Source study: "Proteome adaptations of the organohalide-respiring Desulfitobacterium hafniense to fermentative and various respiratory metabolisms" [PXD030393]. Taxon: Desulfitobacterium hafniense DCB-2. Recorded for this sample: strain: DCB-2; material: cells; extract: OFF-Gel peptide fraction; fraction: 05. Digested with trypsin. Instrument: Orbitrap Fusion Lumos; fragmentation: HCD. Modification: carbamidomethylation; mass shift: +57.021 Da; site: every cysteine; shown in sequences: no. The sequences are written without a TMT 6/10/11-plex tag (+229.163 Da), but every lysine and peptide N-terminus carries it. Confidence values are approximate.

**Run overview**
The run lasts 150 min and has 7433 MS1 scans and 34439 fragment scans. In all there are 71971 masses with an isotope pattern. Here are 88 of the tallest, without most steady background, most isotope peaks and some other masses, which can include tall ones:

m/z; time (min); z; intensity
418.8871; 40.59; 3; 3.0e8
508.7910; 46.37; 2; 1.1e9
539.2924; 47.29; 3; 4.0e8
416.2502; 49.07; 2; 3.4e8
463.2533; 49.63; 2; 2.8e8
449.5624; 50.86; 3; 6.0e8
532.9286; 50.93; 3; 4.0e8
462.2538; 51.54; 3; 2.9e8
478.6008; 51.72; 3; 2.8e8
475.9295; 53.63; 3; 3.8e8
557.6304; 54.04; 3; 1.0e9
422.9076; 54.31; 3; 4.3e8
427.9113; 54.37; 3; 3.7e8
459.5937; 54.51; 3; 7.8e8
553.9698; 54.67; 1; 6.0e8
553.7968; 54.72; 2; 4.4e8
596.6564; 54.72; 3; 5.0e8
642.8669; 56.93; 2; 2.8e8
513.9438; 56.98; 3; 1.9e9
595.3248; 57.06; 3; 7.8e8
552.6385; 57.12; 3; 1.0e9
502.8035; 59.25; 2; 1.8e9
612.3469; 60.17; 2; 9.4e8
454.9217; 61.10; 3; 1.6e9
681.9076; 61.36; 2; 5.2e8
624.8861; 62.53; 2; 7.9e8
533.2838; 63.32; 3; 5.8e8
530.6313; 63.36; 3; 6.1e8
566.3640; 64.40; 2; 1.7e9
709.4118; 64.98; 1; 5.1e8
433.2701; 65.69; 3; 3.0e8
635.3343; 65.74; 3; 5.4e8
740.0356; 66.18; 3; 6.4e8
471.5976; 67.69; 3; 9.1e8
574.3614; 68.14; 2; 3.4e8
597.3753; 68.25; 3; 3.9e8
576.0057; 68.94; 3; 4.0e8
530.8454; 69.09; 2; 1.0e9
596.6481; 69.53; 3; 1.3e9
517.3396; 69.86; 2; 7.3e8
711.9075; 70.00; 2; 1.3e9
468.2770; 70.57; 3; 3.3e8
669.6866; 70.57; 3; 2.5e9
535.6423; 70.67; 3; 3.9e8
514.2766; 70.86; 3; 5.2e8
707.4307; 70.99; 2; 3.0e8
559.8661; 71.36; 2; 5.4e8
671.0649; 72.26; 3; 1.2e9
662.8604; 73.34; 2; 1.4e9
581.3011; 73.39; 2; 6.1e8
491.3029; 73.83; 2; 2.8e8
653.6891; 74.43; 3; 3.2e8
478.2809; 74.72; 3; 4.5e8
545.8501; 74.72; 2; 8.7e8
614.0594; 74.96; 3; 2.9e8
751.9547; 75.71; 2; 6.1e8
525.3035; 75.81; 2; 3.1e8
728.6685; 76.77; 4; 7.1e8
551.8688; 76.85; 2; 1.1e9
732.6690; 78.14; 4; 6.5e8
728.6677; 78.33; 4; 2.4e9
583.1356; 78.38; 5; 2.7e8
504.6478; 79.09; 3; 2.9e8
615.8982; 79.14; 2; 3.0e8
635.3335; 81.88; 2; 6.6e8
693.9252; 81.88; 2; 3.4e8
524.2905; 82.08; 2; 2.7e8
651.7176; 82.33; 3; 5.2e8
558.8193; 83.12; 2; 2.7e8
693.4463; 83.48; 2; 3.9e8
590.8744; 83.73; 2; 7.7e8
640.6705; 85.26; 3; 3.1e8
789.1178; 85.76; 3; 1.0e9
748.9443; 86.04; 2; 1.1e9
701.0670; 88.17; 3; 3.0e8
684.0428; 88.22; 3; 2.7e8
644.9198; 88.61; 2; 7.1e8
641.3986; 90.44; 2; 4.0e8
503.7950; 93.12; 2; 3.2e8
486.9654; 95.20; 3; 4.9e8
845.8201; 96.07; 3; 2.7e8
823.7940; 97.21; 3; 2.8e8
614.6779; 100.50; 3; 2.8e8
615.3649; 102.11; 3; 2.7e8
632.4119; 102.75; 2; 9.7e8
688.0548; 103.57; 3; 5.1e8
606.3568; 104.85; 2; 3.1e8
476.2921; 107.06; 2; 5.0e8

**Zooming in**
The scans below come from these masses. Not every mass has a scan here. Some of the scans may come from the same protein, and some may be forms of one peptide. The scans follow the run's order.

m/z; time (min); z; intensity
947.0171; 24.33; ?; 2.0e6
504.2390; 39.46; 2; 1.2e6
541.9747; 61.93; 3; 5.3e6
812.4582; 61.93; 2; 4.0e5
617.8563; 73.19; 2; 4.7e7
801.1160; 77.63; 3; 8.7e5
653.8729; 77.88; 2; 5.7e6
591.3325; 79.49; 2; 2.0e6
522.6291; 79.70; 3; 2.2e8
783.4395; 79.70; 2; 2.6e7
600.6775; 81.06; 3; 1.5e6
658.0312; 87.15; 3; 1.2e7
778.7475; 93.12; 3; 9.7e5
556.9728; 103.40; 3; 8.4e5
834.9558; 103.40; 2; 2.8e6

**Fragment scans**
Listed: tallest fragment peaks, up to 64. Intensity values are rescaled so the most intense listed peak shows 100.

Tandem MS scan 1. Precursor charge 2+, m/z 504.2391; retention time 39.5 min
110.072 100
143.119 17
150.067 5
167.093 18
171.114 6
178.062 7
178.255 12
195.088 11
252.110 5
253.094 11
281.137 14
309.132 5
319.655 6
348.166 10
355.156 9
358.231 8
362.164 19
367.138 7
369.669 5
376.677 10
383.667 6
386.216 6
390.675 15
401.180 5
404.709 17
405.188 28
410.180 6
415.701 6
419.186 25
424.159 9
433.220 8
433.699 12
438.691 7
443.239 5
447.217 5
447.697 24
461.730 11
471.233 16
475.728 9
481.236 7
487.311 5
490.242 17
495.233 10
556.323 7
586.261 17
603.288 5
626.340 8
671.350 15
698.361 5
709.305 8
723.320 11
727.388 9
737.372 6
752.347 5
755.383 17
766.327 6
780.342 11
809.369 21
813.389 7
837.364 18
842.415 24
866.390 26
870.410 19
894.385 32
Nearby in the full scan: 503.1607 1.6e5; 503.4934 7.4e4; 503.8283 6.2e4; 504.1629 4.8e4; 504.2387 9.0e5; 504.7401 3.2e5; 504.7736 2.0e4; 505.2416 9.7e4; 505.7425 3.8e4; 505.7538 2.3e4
Putative peptide: no confident match

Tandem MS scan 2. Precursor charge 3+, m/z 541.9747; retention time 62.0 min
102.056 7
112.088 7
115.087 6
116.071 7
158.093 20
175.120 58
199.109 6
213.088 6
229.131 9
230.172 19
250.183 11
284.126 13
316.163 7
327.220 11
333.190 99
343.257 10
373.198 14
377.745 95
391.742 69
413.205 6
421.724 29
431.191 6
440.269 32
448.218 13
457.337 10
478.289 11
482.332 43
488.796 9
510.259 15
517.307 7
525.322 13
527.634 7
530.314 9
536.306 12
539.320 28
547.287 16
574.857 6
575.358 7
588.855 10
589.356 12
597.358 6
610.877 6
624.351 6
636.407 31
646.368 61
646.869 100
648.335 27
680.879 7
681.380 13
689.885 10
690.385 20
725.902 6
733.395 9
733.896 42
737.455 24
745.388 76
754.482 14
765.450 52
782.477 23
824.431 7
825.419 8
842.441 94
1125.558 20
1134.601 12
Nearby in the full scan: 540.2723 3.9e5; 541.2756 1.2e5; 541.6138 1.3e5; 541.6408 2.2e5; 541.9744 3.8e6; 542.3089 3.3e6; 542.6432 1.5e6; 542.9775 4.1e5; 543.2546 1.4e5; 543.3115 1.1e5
Putative peptide: LRPGEPPTVDSAR
Conf.: very high, 99%
Other candidates: n/a
Ions assigned:
- 333.190: y3
- 842.441: y8
- 745.388: y7
- 391.742: b5^2
- 646.368: b10^2
- 175.120: y1
- 765.450: b5-NH3
- 482.332: b2-NH3
- 440.269: b6^2
- 636.407: b4-NH3
- 421.724: y8^2
- 539.320: b8^2
- 648.335: y6
- 782.477: b5
- 1125.558: y11
- 158.093: y1-NH3
- 230.172: intact tag
- 547.287: y5
- 510.259: internal PPTVD
- 373.198: y7^2
- 754.482: a5
- 448.218: y4
- 284.126: internal PGE
- 589.356: b9^2+i
- 327.220: b4^2
- 250.183: b2^2
- 689.885: b11^2
- 588.855: b9^2
- 343.257: b1
- 530.314: b8-H2O^2
- 229.131: y2-NH3
- 488.796: b7^2
- 825.419: y8-NH3
- 102.056: imm(E)
- 680.879: b11-H2O^2
- 316.163: y3-NH3
- 112.088: imm(R-NH3)
- 824.431: y8-H2O
- 431.191: y4-NH3
- 199.109: internal PT
- 413.205: internal PTVD

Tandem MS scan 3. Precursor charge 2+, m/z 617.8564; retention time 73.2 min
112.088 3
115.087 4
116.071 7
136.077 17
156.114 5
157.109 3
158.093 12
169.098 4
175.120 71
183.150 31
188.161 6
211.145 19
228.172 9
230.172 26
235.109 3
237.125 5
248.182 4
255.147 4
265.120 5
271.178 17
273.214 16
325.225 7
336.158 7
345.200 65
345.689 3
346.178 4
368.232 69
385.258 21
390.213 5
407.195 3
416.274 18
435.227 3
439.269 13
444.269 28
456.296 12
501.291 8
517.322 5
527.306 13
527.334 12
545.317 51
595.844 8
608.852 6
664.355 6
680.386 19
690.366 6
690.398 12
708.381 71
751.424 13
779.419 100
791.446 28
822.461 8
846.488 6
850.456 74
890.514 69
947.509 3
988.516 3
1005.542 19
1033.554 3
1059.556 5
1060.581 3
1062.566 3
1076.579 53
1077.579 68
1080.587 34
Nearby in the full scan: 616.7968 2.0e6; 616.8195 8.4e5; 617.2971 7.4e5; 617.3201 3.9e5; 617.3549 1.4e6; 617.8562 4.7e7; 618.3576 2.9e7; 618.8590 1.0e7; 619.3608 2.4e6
Putative peptide: DVTYAAPLR
Conf.: very high, 99%
Other candidates: n/a
Ions assigned:
- 779.419: b5
- 850.456: b6
- 175.120: y1
- 708.381: b4
- 368.232: y3-NH3
- 890.514: y8
- 345.200: b1
- 545.317: b3
- 183.150: internal PL-CO
- 791.446: y7
- 444.269: b2
- 230.172: intact tag
- 385.258: y3
- 211.145: internal PL
- 680.386: a4
- 416.274: a2
- 271.178: y2-NH3
- 136.077: imm(Y)
- 439.269: y4-NH3
- 751.424: a5
- 527.306: b3-H2O
- 456.296: y4
- 158.093: y1-NH3
- 527.334: y5
- 690.398: y6
- 822.461: a6
- 336.158: internal TYA
- 690.366: b4-H2O
- 608.852: p-H2O^2
- 265.120: internal TY
- 517.322: a3
- 237.125: internal TY-CO
- 169.098: internal AP
- 112.088: imm(R-NH3)
- 235.109: internal YA
- 435.227: internal VTYA
- 407.195: internal TYAA
- 947.509: b7
- 157.109: y1-H2O

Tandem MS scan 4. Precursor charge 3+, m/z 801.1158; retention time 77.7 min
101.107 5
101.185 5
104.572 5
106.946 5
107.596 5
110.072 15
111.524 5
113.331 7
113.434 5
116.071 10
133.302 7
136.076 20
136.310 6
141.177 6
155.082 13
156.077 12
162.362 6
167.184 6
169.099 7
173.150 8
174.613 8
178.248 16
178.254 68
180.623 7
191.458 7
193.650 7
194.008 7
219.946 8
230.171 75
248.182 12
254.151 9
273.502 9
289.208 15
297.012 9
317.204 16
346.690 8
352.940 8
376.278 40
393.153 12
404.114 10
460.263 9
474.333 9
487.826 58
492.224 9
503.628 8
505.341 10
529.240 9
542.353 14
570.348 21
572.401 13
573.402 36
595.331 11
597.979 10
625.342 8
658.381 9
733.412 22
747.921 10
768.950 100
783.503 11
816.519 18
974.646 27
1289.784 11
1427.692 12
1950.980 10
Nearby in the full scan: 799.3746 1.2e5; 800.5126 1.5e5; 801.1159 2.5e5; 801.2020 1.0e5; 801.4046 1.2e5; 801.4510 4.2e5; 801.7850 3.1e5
Putative peptide: SPGVYYSESIDPSGKK
Conf.: high, 90%
Other candidates: n/a
Ions assigned:
- 230.171: intact tag
- 487.826: y5^2
- 376.278: y1
- 974.646: y5
- 733.412: b5
- 570.348: b4
- 136.076: imm(Y)
- 317.204: b1
- 289.208: a1
- 542.353: a4
- 1427.692: b11
- 1289.784: y8
- 254.151: internal PGV

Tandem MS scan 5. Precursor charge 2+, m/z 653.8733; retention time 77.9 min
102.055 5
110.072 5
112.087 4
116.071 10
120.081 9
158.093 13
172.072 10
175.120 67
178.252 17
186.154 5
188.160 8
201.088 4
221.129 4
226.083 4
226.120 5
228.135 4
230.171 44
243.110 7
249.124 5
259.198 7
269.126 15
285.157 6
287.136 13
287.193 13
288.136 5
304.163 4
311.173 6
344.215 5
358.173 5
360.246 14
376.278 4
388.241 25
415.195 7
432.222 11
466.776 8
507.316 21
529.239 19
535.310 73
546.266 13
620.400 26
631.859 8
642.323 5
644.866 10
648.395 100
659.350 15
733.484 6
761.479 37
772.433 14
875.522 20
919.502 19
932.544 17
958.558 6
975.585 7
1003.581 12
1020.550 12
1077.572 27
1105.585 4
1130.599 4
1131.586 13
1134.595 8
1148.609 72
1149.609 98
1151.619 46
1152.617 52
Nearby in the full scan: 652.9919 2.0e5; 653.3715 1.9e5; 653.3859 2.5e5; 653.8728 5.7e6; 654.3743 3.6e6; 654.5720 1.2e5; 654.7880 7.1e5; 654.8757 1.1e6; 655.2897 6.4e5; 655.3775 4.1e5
Putative peptide: GTFIINGAER
Conf.: very high, 99%
Other candidates: n/a
Ions assigned:
- 648.395: b4
- 535.310: b3
- 175.120: y1
- 230.171: intact tag
- 761.479: b5
- 620.400: a4
- 388.241: b2
- 507.316: a3
- 875.522: b6
- 919.502: y8
- 529.239: y5-NH3
- 932.544: b7
- 659.350: y6
- 772.433: y7
- 360.246: a2
- 287.193: b1
- 158.093: y1-NH3
- 287.136: y2-NH3
- 546.266: y5
- 1020.550: y9
- 1003.581: b8
- 432.222: y4
- 644.866: p-H2O^2
- 172.072: internal NG
- 120.081: imm(F)
- 243.110: internal NGA
- 975.585: a8
- 415.195: y4-NH3
- 259.198: a1
- 285.157: internal ING
- 733.484: a5
- 249.124: internal TF
- 358.173: y3-NH3
- 642.323: y6-NH3
- 102.055: imm(E)
- 221.129: internal TF-CO
- 228.135: internal IN
- 201.088: internal AE
- 304.163: y2
- 112.087: imm(R-NH3)

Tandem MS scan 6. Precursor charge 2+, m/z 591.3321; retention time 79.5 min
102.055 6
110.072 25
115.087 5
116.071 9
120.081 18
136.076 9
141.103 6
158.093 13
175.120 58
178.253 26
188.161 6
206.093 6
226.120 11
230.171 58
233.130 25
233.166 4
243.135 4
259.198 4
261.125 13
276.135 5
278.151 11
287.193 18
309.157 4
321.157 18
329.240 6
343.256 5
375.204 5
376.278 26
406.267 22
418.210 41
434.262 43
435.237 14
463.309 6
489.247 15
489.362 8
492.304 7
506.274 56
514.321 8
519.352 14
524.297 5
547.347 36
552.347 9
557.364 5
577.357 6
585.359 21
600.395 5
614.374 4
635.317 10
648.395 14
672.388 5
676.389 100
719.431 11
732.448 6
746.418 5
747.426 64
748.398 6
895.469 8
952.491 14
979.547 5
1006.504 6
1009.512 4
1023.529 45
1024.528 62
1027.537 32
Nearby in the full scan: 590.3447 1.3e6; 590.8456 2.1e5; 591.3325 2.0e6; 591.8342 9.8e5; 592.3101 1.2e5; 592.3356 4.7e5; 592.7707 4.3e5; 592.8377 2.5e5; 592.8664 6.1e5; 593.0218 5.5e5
Putative peptide: GFIEAPYR
Conf.: very high, 99%
Other candidates: n/a
Ions assigned:
- 676.389: b4
- 747.426: b5
- 175.120: y1
- 230.171: intact tag
- 506.274: y4
- 434.262: b2
- 418.210: y3-NH3
- 547.347: b3
- 233.130: internal PY-CO
- 406.267: a2
- 120.081: imm(F)
- 321.157: y2-NH3
- 287.193: b1
- 489.247: y4-NH3
- 519.352: a3
- 435.237: y3
- 648.395: a4
- 158.093: y1-NH3
- 261.125: internal PY
- 719.431: a5
- 635.317: y5
- 136.076: imm(Y)
- 895.469: y7
- 102.055: imm(E)
- 748.398: y6
- 259.198: a1
- 309.157: y5-H2O^2
- 243.135: internal IE

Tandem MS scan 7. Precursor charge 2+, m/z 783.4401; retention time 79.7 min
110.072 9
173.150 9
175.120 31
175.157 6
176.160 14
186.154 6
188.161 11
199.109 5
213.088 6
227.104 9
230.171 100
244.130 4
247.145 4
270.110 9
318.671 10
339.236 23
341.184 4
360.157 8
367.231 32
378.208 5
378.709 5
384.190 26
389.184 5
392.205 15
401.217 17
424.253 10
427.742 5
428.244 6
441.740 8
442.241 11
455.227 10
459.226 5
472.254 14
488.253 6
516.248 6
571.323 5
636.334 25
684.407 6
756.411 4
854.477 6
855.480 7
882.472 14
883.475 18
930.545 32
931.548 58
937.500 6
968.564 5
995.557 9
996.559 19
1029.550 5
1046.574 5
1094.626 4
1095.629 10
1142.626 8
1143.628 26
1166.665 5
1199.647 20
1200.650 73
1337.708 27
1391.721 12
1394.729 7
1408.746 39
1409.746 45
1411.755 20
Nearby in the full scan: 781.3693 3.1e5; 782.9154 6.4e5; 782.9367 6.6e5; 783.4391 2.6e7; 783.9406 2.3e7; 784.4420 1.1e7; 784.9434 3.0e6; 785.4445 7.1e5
Putative peptide: HGPDFVLVAPER
Conf.: very high, 99%
Other candidates: n/a
Ions assigned:
- 230.171: intact tag
- 367.231: b1
- 930.545: y8
- 175.120: y1
- 384.190: y3-NH3
- 636.334: b4
- 339.236: a1
- 1199.647: y11
- 401.217: y3
- 472.254: y4
- 882.472: b6
- 424.253: b2
- 455.227: y4-NH3
- 110.072: imm(H)
- 995.557: b7
- 270.110: internal GPD
- 1142.626: y10
- 360.157: internal PDF
- 441.740: b6^2
- 684.407: y6
- 854.477: a6
- 571.323: y5
- 459.226: internal PDFV
- 1094.626: b8

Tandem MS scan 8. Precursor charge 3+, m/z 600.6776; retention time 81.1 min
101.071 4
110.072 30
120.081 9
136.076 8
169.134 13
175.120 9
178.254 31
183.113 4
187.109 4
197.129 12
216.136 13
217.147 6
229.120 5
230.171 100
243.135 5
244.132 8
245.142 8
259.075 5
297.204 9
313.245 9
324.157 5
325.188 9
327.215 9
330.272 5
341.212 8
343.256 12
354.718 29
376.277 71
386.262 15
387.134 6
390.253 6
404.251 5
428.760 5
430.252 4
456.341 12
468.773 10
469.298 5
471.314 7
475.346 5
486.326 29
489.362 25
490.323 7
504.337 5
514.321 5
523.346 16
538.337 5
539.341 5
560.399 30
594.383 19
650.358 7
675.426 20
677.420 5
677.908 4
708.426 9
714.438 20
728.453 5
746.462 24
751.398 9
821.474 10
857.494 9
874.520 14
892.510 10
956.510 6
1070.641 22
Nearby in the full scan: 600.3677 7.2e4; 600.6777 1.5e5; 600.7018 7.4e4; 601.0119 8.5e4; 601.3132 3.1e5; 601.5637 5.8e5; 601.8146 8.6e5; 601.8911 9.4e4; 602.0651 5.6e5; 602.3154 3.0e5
Putative peptide: LIHDVELTCNK
Conf.: very high, 99%
Other candidates: n/a
Ions assigned:
- 230.171: intact tag
- 376.277: y1
- 110.072: imm(H)
- 354.718: b4^2
- 456.341: b2
- 343.256: b1
- 468.773: b6^2
- 751.398: y4
- 708.426: b4
- 297.204: b3^2
- 650.358: y3
- 490.323: y2
- 404.251: b5^2

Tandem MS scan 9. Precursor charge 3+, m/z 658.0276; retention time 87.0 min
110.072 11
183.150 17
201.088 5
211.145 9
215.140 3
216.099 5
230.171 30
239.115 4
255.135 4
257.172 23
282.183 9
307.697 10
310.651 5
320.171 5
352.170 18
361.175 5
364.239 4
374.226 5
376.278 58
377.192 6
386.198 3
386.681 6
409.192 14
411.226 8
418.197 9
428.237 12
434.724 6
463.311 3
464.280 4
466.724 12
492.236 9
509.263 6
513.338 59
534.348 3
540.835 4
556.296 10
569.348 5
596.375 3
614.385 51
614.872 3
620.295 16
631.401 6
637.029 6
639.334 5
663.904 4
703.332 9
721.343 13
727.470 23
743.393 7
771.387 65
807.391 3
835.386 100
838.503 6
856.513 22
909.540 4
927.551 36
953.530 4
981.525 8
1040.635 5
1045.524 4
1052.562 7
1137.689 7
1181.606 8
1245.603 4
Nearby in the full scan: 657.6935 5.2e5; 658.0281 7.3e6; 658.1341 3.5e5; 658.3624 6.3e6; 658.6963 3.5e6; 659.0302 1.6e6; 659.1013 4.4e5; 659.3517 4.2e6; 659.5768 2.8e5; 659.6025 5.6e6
Putative peptide: M(ox)DQTNPLAELTHK
Conf.: very high, 99%
Other candidates: n/a
Ions assigned:
- 835.386: b5
- 771.387: b5-CH4SO
- 513.338: y2
- 376.278: y1
- 614.385: y3
- 927.551: y6
- 230.171: intact tag
- 727.470: y4
- 257.172: y2^2
- 856.513: y5
- 183.150: internal PL-CO
- 620.295: b3
- 721.343: b4
- 428.237: b2-CH4SO
- 110.072: imm(H)
- 307.697: y3^2
- 556.296: b3-CH4SO
- 282.183: internal PLA
- 211.145: internal PL
- 492.236: b2
- 703.332: b4-H2O
- 1181.606: b9-CH4SO
- 411.226: internal PLAE
- 981.525: b7-CH4SO
- 1052.562: b8-CH4SO
- 1137.689: y8
- 838.503: y5-H2O
- 569.348: y8^2
- 201.088: internal AE
- 216.099: internal TN
- 1040.635: y7
- 1045.524: b7
- 909.540: y6-H2O
- 364.239: y4^2
- 239.115: internal TH
- 1245.603: b9
- 464.280: y6^2
- 807.391: a5
- 596.375: y3-H2O
- 215.140: internal LT

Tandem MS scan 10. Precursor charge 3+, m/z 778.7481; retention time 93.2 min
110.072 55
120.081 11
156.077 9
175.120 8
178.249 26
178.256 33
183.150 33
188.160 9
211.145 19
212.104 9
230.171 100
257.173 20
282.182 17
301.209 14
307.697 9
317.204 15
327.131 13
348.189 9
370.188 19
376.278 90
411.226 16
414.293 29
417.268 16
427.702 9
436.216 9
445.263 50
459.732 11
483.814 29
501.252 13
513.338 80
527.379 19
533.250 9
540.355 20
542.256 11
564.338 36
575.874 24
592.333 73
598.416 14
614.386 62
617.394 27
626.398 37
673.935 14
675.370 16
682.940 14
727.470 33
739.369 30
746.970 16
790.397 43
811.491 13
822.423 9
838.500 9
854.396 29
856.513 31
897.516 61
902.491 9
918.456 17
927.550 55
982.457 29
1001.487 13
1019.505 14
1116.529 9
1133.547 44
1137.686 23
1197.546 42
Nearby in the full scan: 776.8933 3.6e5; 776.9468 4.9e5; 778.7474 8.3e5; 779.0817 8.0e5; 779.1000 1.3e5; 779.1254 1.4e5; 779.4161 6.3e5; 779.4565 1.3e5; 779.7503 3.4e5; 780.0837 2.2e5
Against scan 9, this peptide measures about 362.16 Da heavier. Shared peaks include that scan's y2, y2^2, y3, y3^2, y4, y5, y6 and y8. Shifted by that mass: that scan's b2 to 854.396 (b5 here), b3 to 982.457 (b6 here), b5 to 1197.546 (b8 here).
Putative peptide: SQFM(ox)DQTNPLAELTHK
Conf.: very high, 99%
Other candidates: n/a
Ions assigned:
- 230.171: intact tag
- 376.278: y1
- 513.338: y2
- 592.333: b3
- 614.386: y3
- 927.550: y6
- 110.072: imm(H)
- 445.263: b2
- 1133.547: b8-CH4SO
- 790.397: b5-CH4SO
- 1197.546: b8
- 564.338: a3
- 183.150: internal PL-CO
- 727.470: y4
- 856.513: y5
- 739.369: b4
- 982.457: b6
- 854.396: b5
- 1137.686: y8
- 257.173: y2^2
- 211.145: internal PL
- 918.456: b6-CH4SO
- 282.182: internal PLA
- 417.268: a2
- 411.226: internal PLAE
- 675.370: b4-CH4SO
- 317.204: b1
- 1019.505: b7-CH4SO
- 120.081: imm(F)
- 212.104: internal NP
- 307.697: y3^2
- 838.500: y5-H2O

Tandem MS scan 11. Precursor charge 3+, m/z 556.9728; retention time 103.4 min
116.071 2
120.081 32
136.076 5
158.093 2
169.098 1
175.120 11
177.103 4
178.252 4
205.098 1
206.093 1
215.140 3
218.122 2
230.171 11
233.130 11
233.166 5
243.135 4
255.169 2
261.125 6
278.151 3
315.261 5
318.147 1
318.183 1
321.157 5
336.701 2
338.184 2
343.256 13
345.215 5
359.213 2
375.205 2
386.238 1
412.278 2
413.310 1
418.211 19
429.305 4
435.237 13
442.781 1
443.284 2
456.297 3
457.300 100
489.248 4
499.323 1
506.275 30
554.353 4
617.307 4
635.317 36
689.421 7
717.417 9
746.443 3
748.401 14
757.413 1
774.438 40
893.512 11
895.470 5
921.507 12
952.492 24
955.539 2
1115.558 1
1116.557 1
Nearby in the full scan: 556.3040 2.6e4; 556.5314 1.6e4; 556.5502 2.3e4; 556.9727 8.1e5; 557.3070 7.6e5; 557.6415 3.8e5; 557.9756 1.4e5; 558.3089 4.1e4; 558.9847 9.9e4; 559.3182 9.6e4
Against scan 6, the neutral mass is about 487.25 Da heavier. Shared peaks include scan 6's y1, y3, y4, y5, y6 and y7. Shifted by that mass: that scan's b1 to 774.438 (b5 here), b2 to 921.507 (b6 here).
Putative peptide: INPYGFIEAPYR
Conf.: very high, 99%
Other candidates: n/a
Ions assigned:
- 457.300: b2
- 774.438: b5
- 635.317: y5
- 120.081: imm(F)
- 506.275: y4
- 952.492: y8
- 418.211: y3-NH3
- 748.401: y6
- 435.237: y3
- 343.256: b1
- 921.507: b6
- 233.130: internal PY-CO
- 175.120: y1
- 230.171: intact tag
- 893.512: a6
- 717.417: b4
- 689.421: a4
- 261.125: internal PY
- 315.261: a1
- 136.076: imm(Y)
- 321.157: y2-NH3
- 895.470: y7
- 554.353: b3
- 489.248: y4-NH3
- 617.307: y5-H2O
- 429.305: a2
- 243.135: internal IE
- 177.103: internal GF-CO
- 215.140: internal IE-CO
- 746.443: a5
- 218.122: y3^2
- 338.184: y2
- 158.093: y1-NH3
- 318.183: internal GFI
- 205.098: internal GF
- 1116.557: y9+i
- 169.098: internal AP
- 757.413: b5-NH3
- 318.147: internal PYG
- 1115.558: y9

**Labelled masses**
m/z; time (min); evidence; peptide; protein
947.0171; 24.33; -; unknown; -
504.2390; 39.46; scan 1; unknown; -
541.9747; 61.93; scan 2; LRPGEPPTVDSAR; rpoB
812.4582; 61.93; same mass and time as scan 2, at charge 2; LRPGEPPTVDSAR; rpoB
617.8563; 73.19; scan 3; DVTYAAPLR; rpoB
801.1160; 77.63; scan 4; SPGVYYSESIDPSGKK; rpoB
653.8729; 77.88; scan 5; GTFIINGAER; rpoB
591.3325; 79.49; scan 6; GFIEAPYR; rpoB
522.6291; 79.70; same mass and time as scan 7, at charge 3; HGPDFVLVAPER; rpoB
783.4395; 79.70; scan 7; HGPDFVLVAPER; rpoB
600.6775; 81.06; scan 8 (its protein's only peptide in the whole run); LIHDVELTCNK; ABC transporter related (B8FYM2) (rests on one peptide)
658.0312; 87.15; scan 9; M(ox)DQTNPLAELTHK; rpoB
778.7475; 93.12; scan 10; SQFM(ox)DQTNPLAELTHK; rpoB
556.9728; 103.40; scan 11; INPYGFIEAPYR; rpoB
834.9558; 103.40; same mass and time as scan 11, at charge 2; INPYGFIEAPYR; rpoB

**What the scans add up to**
- Scans 2, 3, 4, 5, 6, 7, 9, 10 and 11: 9 peptides of DNA-directed RNA polymerase subunit beta (rpoB, B8G1V8). These scans cover residues 83-91, 121-130, 139-154, 238-250, 380-395, 449-460 and 506-517 of its 1115 residues.